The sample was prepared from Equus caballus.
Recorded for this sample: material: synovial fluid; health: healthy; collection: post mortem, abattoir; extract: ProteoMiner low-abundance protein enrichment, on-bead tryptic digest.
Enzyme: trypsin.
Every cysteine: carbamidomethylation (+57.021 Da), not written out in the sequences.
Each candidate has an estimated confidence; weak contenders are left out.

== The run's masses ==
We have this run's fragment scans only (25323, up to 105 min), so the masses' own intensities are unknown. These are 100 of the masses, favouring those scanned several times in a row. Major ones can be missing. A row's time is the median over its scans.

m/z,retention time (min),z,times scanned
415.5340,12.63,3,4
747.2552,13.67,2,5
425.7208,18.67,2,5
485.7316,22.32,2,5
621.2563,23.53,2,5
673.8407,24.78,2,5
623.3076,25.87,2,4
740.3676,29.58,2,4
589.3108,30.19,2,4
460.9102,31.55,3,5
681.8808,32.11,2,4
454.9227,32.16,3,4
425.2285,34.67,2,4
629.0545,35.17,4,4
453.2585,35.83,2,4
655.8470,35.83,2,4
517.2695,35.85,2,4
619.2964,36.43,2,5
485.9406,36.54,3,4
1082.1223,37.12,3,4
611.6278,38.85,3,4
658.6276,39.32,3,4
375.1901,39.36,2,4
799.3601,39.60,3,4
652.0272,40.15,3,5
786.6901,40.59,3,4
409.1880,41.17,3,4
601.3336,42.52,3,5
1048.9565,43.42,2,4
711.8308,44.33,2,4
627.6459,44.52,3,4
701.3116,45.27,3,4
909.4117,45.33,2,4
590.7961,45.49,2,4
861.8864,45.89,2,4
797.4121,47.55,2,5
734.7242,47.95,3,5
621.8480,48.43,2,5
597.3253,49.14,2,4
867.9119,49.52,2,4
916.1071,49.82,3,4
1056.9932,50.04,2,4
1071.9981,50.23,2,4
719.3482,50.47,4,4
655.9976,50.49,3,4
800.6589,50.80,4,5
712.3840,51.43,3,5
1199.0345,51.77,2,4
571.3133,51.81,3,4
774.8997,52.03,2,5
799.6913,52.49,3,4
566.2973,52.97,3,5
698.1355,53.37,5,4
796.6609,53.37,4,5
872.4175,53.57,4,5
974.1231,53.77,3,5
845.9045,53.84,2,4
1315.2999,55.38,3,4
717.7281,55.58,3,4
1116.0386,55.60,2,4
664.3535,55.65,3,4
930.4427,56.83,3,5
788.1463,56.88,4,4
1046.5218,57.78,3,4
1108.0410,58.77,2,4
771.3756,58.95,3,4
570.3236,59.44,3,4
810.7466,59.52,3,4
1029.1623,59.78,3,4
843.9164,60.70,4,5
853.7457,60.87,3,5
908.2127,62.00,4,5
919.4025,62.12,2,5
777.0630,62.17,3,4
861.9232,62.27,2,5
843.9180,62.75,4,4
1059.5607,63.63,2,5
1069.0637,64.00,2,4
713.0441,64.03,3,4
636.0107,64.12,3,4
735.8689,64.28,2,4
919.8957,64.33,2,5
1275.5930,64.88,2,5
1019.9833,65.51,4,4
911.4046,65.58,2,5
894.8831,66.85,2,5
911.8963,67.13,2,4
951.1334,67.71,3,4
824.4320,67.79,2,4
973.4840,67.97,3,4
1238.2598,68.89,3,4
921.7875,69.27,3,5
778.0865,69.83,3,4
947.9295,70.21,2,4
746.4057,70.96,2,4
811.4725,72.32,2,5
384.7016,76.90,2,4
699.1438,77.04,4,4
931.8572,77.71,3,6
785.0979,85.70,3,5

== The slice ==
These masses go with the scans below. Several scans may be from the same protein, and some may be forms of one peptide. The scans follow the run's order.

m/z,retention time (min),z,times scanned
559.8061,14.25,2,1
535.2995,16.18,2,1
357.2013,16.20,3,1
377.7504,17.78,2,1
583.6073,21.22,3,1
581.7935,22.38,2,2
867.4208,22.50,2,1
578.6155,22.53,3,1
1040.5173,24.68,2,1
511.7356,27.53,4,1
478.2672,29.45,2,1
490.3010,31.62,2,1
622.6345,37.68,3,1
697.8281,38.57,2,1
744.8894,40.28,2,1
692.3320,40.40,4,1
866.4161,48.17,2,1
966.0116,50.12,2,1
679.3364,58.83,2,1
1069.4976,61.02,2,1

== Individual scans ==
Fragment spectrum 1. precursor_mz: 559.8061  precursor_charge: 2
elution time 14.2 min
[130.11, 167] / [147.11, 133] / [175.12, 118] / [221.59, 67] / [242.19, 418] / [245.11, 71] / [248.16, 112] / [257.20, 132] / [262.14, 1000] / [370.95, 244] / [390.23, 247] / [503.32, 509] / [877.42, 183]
Peptide candidates:
  IKAESAEAATK (confidence 0.90)
From: Guanylate binding protein 1 (GBP1, F7D8W6)
Ions assigned: 147.11 [y(1)]; 248.16 [y(2)]; 390.23 [y(4)]; 877.42 [y(9)]; 242.19 [b(2)]

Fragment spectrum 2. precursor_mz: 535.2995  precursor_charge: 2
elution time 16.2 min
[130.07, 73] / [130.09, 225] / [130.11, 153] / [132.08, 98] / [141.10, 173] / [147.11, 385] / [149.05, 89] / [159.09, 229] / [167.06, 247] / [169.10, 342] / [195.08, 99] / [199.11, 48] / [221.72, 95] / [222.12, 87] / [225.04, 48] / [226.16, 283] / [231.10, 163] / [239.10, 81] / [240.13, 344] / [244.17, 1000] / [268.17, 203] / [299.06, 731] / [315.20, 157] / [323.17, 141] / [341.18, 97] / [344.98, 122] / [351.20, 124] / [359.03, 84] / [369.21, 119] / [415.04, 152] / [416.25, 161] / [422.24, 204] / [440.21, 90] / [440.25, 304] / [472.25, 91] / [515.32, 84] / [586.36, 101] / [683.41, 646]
Peptide candidates:
  EEKPAVTAPK (confidence 0.99)
From: Alpha-crystallin B chain (CRYAB, F6SYI2)
Ions assigned: 147.11 [y(1)]; 244.17 [y(2)]; 315.20 [y(3)]; 416.25 [y(4)]; 515.32 [y(5)]; 586.36 [y(6)]; 683.41 [y(7)]; 130.09 [y(1)-17]; 226.16 [y(2)-18]; 231.10 [a(2)]; 268.17 [int. PAV]; 369.21 [int. PAVT]; 440.25 [int. PAVTA]

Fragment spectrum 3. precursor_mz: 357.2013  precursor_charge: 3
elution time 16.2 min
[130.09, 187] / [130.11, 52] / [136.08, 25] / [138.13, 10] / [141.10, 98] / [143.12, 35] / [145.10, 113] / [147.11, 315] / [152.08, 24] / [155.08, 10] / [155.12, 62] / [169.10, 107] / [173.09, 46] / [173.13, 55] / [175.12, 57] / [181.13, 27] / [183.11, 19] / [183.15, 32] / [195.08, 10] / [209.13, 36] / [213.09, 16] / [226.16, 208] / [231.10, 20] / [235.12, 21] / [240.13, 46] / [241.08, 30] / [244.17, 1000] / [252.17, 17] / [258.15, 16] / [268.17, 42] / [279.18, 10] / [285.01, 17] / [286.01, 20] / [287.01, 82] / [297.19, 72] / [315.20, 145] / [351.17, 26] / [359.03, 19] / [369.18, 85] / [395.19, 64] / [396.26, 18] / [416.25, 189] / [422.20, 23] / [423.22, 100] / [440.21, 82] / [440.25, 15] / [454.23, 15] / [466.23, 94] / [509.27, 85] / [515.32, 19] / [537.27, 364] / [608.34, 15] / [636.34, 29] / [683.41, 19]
The same neutral mass as scan 2, at another charge and at about the same time. The peaks in common include scan 2's y(1), y(2), y(3), y(4), y(5) and y(7).
Peptide candidates:
  EEKPAVTAPK (confidence 0.99)
From: Alpha-crystallin B chain (CRYAB, F6SYI2)
Ions assigned: 147.11 [y(1)]; 244.17 [y(2)]; 315.20 [y(3)]; 416.25 [y(4)]; 515.32 [y(5)]; 683.41 [y(7)]; 130.09 [y(1)-17]; 226.16 [y(2)-18]; 297.19 [y(3)-18]; 241.08 [b(2)-18]; 369.18 [b(3)-18]; 466.23 [b(4)-18]; 537.27 [b(5)-18]; 636.34 [b(6)-18]; 231.10 [a(2)]; 141.10 [int. PA-28]; 145.10 [int. TA-28]; 155.08 [int. TA-18]; 169.10 [int. PA]; 173.09 [int. TA]; 240.13 [int. EK-18]; 258.15 [int. EK]; 268.17 [int. PAV]; 396.26 [int. KPAV]; 440.25 [int. PAVTA]

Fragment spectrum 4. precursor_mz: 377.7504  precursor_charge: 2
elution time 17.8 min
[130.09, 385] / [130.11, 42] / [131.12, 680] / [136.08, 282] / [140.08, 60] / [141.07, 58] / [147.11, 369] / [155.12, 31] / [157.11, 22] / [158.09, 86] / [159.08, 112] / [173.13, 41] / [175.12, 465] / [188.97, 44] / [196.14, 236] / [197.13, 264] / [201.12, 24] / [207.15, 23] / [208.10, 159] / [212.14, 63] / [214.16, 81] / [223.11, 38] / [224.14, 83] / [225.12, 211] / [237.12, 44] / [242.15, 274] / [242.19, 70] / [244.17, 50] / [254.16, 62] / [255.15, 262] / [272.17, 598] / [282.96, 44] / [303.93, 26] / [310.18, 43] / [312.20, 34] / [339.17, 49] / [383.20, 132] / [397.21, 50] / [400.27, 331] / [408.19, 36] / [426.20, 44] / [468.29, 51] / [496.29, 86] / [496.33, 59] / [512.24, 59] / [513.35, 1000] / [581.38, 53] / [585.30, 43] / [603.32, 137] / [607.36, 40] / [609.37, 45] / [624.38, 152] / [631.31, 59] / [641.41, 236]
Peptide candidates: none found

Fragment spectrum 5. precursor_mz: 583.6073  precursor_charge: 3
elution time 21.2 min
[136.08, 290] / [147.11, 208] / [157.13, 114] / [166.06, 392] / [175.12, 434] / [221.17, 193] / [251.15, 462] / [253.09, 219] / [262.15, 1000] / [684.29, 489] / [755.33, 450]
Peptide candidates:
  LHDEKEEIAGSYDSR (confidence 0.90)
From: Protein diaphanous homolog 1 (DIAPH1, F6Y6I7)
Ions assigned: 175.12 [y(1)]; 262.15 [y(2)]; 684.29 [y(6)]; 755.33 [y(7)]; 251.15 [b(2)]; 253.09 [int. HD]; 136.08 [immonium Y]

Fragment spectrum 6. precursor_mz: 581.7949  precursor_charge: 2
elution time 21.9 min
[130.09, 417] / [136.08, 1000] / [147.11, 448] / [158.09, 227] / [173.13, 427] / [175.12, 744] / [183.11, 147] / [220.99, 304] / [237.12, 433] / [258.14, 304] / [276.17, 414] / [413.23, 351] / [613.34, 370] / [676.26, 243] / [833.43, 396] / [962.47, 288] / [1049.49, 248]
Peptide candidates:
  LSEGYSIHTR (confidence 0.99)
From: Proteasome subunit beta type-1 (PSMB1, F6YYB1)
Ions assigned: 175.12 [y(1)]; 276.17 [y(2)]; 413.23 [y(3)]; 613.34 [y(5)]; 833.43 [y(7)]; 962.47 [y(8)]; 1049.49 [y(9)]; 158.09 [y(1)-17]; 183.11 [b(2)-18]; 173.13 [a(2)]; 136.08 [immonium Y]

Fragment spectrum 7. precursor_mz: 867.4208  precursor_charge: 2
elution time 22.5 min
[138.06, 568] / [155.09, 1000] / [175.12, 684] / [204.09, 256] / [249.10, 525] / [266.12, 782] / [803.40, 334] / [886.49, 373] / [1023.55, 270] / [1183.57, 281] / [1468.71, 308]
Peptide candidates:
  HQADVCHAYQIVHR (confidence 0.90)
From: Legumain (LGMN, F6QSX9)
Ions assigned: 175.12 [y(1)]; 886.49 [y(7)]; 1023.55 [y(8)]; 1183.57 [y(9)]; 1468.71 [y(12)]; 266.12 [b(2)]; 249.10 [b(2)-17]

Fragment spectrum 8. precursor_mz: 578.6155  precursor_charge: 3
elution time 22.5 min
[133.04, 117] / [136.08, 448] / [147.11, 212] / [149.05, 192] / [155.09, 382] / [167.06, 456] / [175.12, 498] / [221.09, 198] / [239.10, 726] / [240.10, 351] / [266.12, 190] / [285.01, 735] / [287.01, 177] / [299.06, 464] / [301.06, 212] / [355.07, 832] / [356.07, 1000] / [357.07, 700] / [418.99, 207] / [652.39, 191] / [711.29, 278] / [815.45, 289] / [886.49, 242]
Same neutral mass as scan 7, in a different charge state and at about the same time. The peaks in common include that scan's b(2), y(1) and y(7).
Peptide candidates:
  HQADVCHAYQIVHR (confidence 0.90)
From: Legumain (LGMN, F6QSX9)
Ions assigned: 175.12 [y(1)]; 652.39 [y(5)]; 815.45 [y(6)]; 886.49 [y(7)]; 266.12 [b(2)]; 711.29 [b(6)]; 133.04 [immonium C(cam)]; 136.08 [immonium Y]

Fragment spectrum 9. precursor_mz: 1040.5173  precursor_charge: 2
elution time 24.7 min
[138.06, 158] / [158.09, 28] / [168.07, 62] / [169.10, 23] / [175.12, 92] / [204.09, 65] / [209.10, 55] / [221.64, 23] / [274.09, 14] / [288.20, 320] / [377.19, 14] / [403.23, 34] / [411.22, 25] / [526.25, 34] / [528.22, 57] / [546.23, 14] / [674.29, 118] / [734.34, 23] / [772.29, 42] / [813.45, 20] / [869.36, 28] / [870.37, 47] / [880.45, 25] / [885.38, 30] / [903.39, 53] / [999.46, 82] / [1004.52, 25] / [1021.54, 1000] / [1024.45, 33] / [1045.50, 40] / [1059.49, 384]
Peptide candidates: unknown

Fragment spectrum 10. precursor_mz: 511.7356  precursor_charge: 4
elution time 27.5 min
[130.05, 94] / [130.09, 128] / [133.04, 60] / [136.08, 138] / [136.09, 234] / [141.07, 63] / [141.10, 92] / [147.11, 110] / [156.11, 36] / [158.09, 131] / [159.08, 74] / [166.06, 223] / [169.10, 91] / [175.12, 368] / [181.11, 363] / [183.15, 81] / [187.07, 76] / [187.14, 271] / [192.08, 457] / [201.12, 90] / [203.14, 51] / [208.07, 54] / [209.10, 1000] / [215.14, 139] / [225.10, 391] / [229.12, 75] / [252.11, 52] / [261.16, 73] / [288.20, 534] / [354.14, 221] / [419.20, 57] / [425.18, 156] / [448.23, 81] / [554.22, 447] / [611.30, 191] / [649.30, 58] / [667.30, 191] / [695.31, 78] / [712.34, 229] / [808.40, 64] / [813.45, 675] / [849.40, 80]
Peptide candidates:
  SHEAEIVEGENHTYCIR (confidence 0.99)
From: Filamin A (FLNA, F7BH02)
Ions assigned: 175.12 [y(1)]; 288.20 [y(2)]; 448.23 [y(3)]; 611.30 [y(4)]; 712.34 [y(5)]; 849.40 [y(6)]; 225.10 [b(2)]; 354.14 [b(3)]; 425.18 [b(4)]; 554.22 [b(5)]; 667.30 [b(6)]; 158.09 [y(1)-17]; 695.31 [y(5)-17]; 649.30 [b(6)-18]; 159.08 [int. EG-28]; 187.07 [int. EG]; 201.12 [int. VE-28]; 229.12 [int. VE]; 252.11 [int. NH]; 133.04 [immonium C(cam)]; 136.08 [immonium Y]

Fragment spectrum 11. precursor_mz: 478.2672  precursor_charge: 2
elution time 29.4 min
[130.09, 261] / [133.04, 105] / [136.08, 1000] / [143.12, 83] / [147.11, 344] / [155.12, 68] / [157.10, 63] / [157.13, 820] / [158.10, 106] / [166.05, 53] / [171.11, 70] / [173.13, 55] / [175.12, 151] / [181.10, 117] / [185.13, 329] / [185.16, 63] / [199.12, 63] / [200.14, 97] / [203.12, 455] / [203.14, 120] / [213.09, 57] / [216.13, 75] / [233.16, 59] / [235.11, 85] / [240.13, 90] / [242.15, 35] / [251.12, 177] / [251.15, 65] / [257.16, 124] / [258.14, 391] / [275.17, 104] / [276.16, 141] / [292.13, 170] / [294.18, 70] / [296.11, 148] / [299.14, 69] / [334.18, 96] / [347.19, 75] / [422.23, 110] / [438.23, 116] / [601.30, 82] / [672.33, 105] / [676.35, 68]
Peptide candidates:
  ALVAYYQK (confidence 0.95)
From: Small ribosomal subunit protein uS9 (RPS16, A0A9L0RTX8)
Ions assigned: 147.11 [y(1)]; 275.17 [y(2)]; 438.23 [y(3)]; 601.30 [y(4)]; 672.33 [y(5)]; 185.13 [b(2)]; 130.09 [y(1)-17]; 257.16 [y(2)-18]; 258.14 [y(2)-17]; 157.13 [a(2)]; 143.12 [int. VA-28]; 171.11 [int. VA]; 235.11 [int. AY]; 292.13 [int. YQ]; 334.18 [int. VAY]; 136.08 [immonium Y]

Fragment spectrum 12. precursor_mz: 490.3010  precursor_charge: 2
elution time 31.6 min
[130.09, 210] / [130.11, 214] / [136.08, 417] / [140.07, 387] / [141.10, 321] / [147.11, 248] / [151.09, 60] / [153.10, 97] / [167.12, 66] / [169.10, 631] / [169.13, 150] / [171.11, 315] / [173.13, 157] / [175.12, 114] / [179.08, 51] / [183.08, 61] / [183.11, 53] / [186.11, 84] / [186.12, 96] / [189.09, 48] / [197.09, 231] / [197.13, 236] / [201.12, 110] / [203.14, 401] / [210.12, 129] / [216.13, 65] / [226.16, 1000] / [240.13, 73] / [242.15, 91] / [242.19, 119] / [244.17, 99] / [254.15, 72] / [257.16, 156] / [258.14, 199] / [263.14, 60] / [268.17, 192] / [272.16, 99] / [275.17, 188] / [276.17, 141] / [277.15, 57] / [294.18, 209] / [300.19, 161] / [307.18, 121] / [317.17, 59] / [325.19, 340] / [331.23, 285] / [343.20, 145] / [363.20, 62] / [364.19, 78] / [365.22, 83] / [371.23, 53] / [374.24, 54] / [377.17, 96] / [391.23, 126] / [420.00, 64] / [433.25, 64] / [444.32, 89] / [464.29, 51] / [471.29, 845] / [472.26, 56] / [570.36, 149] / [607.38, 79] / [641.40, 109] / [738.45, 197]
Peptide candidates:
  GALPAVPVQK (confidence 0.98)
From: HtrA serine peptidase 4 (HTRA4, F6QQ32)
Ions assigned: 147.11 [y(1)]; 275.17 [y(2)]; 374.24 [y(3)]; 471.29 [y(4)]; 570.36 [y(5)]; 641.40 [y(6)]; 738.45 [y(7)]; 242.15 [b(3)]; 130.09 [y(1)-17]; 257.16 [y(2)-18]; 258.14 [y(2)-17]; 268.17 [int. PAV]; 325.19 [int. PVQ]; 365.22 [int. PAVP]; 464.29 [int. PAVPV]

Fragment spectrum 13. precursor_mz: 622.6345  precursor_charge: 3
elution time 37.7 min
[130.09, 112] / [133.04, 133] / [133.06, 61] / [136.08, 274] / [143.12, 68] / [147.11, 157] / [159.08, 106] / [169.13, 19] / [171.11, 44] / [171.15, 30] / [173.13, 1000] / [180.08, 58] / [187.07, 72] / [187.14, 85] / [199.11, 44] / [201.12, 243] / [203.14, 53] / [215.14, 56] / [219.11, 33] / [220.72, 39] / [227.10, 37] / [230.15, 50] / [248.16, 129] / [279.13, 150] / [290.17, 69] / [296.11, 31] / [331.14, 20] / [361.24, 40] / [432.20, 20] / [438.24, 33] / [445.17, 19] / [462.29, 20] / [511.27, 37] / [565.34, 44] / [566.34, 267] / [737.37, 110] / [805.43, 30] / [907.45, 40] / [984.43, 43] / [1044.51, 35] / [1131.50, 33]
Peptide candidates:
  TVIGCSGFHGDCLTLTK (confidence 0.99)
From: Proteasome subunit beta type-1 (PSMB1, F6YYB1)
Ions assigned: 147.11 [y(1)]; 248.16 [y(2)]; 361.24 [y(3)]; 462.29 [y(4)]; 907.45 [y(8)]; 1044.51 [y(9)]; 201.12 [b(2)]; 1131.50 [b(11)]; 130.09 [y(1)-17]; 230.15 [y(2)-18]; 173.13 [a(2)]; 143.12 [int. IG-28]; 171.11 [int. IG]; 187.14 [int. LT-28]; 215.14 [int. LT]; 331.14 [int. IGC]; 133.04 [immonium C(cam)]

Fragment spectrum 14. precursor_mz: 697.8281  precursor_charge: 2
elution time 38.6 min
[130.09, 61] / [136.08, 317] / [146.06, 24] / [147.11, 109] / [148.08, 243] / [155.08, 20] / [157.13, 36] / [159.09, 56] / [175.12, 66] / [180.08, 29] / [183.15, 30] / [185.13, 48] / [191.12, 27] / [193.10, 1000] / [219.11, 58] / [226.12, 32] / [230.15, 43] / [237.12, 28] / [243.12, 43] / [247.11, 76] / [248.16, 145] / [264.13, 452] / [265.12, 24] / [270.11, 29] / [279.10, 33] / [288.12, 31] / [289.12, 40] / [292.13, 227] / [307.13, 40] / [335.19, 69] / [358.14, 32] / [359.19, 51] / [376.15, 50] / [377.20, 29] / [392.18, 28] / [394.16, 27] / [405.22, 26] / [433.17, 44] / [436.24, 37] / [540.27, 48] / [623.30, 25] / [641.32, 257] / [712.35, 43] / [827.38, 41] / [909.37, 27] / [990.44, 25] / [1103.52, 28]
Peptide candidates: none found

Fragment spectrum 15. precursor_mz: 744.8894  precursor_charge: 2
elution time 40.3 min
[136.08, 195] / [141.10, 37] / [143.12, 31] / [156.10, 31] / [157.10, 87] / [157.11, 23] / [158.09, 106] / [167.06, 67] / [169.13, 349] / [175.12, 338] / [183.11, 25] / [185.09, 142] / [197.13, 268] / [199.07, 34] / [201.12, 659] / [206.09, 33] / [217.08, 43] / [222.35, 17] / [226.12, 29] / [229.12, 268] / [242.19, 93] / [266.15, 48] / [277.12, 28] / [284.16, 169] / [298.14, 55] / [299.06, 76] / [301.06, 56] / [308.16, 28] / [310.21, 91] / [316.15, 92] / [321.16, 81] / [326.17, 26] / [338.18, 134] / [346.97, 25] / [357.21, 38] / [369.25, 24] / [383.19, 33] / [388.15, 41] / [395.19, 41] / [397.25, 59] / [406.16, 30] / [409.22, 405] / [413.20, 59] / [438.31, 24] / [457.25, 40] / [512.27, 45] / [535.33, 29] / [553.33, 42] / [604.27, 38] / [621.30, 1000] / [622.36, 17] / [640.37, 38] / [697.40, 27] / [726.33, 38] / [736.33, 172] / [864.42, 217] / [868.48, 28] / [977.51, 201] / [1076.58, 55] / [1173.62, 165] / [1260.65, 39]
Peptide candidates:
  DISPVLKDPDSFR (confidence 0.99)
From: Adenine phosphoribosyltransferase (APRT, F6RHD5)
Ions assigned: 175.12 [y(1)]; 409.22 [y(3)]; 621.30 [y(5)]; 736.33 [y(6)]; 864.42 [y(7)]; 977.51 [y(8)]; 1076.58 [y(9)]; 1173.62 [y(10)]; 1260.65 [y(11)]; 229.12 [b(2)]; 316.15 [b(3)]; 413.20 [b(4)]; 512.27 [b(5)]; 868.48 [b(8)]; 157.11 [y(1)-18]; 158.09 [y(1)-17]; 604.27 [y(5)-17]; 298.14 [b(3)-18]; 395.19 [b(4)-18]; 201.12 [a(2)]; 157.10 [int. SP-28]; 169.13 [int. PV-28]; 185.09 [int. SP]; 197.13 [int. PV]; 242.19 [int. LK]; 266.15 [int. SPV-18]; 284.16 [int. SPV]; 310.21 [int. PVL]; 357.21 [int. LKD]; 397.25 [int. ISPV]; 438.31 [int. PVLK]; 553.33 [int. PVLKD]

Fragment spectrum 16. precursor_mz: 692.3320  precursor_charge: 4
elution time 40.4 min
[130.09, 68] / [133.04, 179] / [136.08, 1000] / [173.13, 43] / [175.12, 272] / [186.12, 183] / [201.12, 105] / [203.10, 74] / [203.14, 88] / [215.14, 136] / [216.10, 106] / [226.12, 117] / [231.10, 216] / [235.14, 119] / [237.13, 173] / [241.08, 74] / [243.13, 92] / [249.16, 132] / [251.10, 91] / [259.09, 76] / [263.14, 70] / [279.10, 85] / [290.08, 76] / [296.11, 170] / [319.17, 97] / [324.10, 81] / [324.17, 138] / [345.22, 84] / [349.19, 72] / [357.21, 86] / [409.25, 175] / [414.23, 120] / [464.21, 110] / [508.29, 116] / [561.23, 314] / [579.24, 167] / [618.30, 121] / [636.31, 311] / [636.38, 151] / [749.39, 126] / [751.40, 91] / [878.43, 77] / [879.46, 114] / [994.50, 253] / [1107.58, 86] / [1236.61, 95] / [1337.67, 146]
Peptide candidates:
  VHSPSGALEECYVTEIDQDKYAVR (confidence 0.99)
From: Filamin A (FLNA, F7BH02)
Ions assigned: 175.12 [y(1)]; 345.22 [y(3)]; 508.29 [y(4)]; 636.38 [y(5)]; 751.40 [y(6)]; 879.46 [y(7)]; 994.50 [y(8)]; 1107.58 [y(9)]; 1236.61 [y(10)]; 1337.67 [y(11)]; 237.13 [b(2)]; 324.17 [b(3)]; 636.31 [b(7)]; 749.39 [b(8)]; 878.43 [b(9)]; 618.30 [b(7)-18]; 173.13 [int. VT-28]; 201.12 [int. VT]; 203.10 [int. TE-28]; 215.14 [int. LE-28]; 216.10 [int. SGA]; 231.10 [int. TE]; 235.14 [int. YV-28]; 241.08 [int. EE-18]; 243.13 [int. LE]; 259.09 [int. EE]; 263.14 [int. YV]; 290.08 [int. EC]; 296.11 [int. CY-28]; 324.10 [int. CY]; 133.04 [immonium C(cam)]; 136.08 [immonium Y]

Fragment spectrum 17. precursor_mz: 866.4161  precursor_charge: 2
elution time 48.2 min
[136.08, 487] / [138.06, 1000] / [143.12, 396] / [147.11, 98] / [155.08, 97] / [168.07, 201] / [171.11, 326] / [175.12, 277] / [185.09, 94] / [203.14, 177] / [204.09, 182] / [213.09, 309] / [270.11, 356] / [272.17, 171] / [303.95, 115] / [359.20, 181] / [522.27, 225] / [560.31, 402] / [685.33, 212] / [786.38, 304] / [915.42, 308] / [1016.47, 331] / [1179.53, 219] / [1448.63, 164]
Peptide candidates:
  GLLGPDYTETYYSPR (confidence 0.99)
From: ADAM like decysin 1 (ADAMDEC1, A0A3Q2HGK3)
Ions assigned: 175.12 [y(1)]; 272.17 [y(2)]; 359.20 [y(3)]; 522.27 [y(4)]; 685.33 [y(5)]; 786.38 [y(6)]; 915.42 [y(7)]; 1016.47 [y(8)]; 1179.53 [y(9)]; 1448.63 [y(12)]; 171.11 [b(2)]; 143.12 [a(2)]; 155.08 [int. GP]; 185.09 [int. SP]; 213.09 [int. PD]; 270.11 [int. GPD]; 136.08 [immonium Y]

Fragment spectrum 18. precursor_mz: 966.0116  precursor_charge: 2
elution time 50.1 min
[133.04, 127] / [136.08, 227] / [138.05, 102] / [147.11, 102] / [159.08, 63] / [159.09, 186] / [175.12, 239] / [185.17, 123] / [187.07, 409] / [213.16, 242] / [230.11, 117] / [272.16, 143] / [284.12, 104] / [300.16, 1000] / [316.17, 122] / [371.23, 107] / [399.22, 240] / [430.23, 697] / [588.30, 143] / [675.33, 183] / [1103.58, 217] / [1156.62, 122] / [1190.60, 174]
Peptide candidates:
  GEIVLTQSPAFLSGTPGEK (confidence 0.99)
From: Ig-like domain-containing protein (F6ZK72)
Ions assigned: 147.11 [y(1)]; 430.23 [y(4)]; 588.30 [y(6)]; 675.33 [y(7)]; 1103.58 [y(11)]; 1190.60 [y(12)]; 187.07 [b(2)]; 300.16 [b(3)]; 399.22 [b(4)]; 159.08 [a(2)]; 272.16 [a(3)]; 371.23 [a(4)]; 185.17 [int. IV-28]; 213.16 [int. IV]; 230.11 [int. TQ]; 284.12 [int. PGE]; 316.17 [int. PAF]

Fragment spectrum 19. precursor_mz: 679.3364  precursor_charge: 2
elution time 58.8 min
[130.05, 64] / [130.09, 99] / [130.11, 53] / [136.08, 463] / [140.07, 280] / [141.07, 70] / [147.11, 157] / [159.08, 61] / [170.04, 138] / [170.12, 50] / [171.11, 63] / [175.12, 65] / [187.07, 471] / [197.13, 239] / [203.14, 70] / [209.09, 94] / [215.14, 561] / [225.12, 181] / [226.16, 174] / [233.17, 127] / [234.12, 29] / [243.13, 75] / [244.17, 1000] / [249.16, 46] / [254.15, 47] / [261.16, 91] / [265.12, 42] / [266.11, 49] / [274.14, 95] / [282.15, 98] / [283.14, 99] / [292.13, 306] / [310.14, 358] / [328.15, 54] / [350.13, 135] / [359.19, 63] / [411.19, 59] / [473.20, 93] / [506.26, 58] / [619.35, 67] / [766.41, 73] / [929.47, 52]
Peptide candidates:
  ELGEYFLFDPK (confidence 0.99)
From: Protein diaphanous homolog 1 (DIAPH1, F6Y6I7)
Ions assigned: 147.11 [y(1)]; 244.17 [y(2)]; 359.19 [y(3)]; 506.26 [y(4)]; 619.35 [y(5)]; 766.41 [y(6)]; 929.47 [y(7)]; 243.13 [b(2)]; 130.09 [y(1)-17]; 226.16 [y(2)-18]; 225.12 [b(2)-18]; 282.15 [b(3)-18]; 411.19 [b(4)-18]; 215.14 [a(2)]; 159.08 [int. GE-28]; 171.11 [int. LG]; 187.07 [int. GE]; 233.17 [int. FL-28]; 261.16 [int. FL]; 350.13 [int. GEY]; 136.08 [immonium Y]

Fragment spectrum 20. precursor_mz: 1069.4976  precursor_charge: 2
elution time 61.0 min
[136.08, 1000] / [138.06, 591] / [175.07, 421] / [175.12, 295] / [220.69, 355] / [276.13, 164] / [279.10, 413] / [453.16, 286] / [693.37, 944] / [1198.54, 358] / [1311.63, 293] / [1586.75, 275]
Peptide candidates:
  SSYDVFQLEFNDGAYNIR (confidence 0.90)
From: Fascin (FSCN1, A0A3Q2LLZ6)
Ions assigned: 175.12 [y(1)]; 693.37 [y(6)]; 1198.54 [y(10)]; 1311.63 [y(11)]; 1586.75 [y(13)]; 175.07 [b(2)]; 453.16 [b(4)]; 276.13 [int. FQ]; 279.10 [int. YD]; 136.08 [immonium Y]

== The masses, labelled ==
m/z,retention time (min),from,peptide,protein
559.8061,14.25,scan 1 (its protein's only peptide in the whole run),IKAESAEAATK,GBP1 (rests on one peptide)
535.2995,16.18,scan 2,EEKPAVTAPK,CRYAB
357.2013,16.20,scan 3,EEKPAVTAPK,CRYAB
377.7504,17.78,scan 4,unlabelled,-
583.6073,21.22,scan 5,LHDEKEEIAGSYDSR,DIAPH1
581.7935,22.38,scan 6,LSEGYSIHTR,PSMB1
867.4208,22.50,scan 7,HQADVCHAYQIVHR,LGMN
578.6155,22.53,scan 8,HQADVCHAYQIVHR,LGMN
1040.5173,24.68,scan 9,unlabelled,-
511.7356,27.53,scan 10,SHEAEIVEGENHTYCIR,FLNA
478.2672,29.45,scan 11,ALVAYYQK,RPS16
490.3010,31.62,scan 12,GALPAVPVQK,HTRA4
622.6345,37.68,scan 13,TVIGCSGFHGDCLTLTK,PSMB1
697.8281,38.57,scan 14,unlabelled,-
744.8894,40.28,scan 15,DISPVLKDPDSFR,APRT
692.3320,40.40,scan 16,VHSPSGALEECYVTEIDQDKYAVR,FLNA
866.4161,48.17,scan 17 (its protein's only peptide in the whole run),GLLGPDYTETYYSPR,ADAMDEC1 (rests on one peptide)
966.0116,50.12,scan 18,GEIVLTQSPAFLSGTPGEK,Ig-like domain-containing protein (F6ZK72)
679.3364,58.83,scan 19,ELGEYFLFDPK,DIAPH1
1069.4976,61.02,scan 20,SSYDVFQLEFNDGAYNIR,FSCN1

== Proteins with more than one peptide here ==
- Scans 5 and 19: 2 peptides of Protein diaphanous homolog 1 (DIAPH1, F6Y6I7). These scans cover residues 189-203 and 1145-1155 of its 1300 residues.
- Scans 6 and 13: 2 peptides of Proteasome subunit beta type-1 (PSMB1, F6YYB1). These scans cover residues 222-231 and 243-259 of its 406 residues.
- Scans 10 and 16: 2 peptides of Filamin A (FLNA, F7BH02). These scans cover residues 2185-2201 and 2368-2391 of its 2647 residues.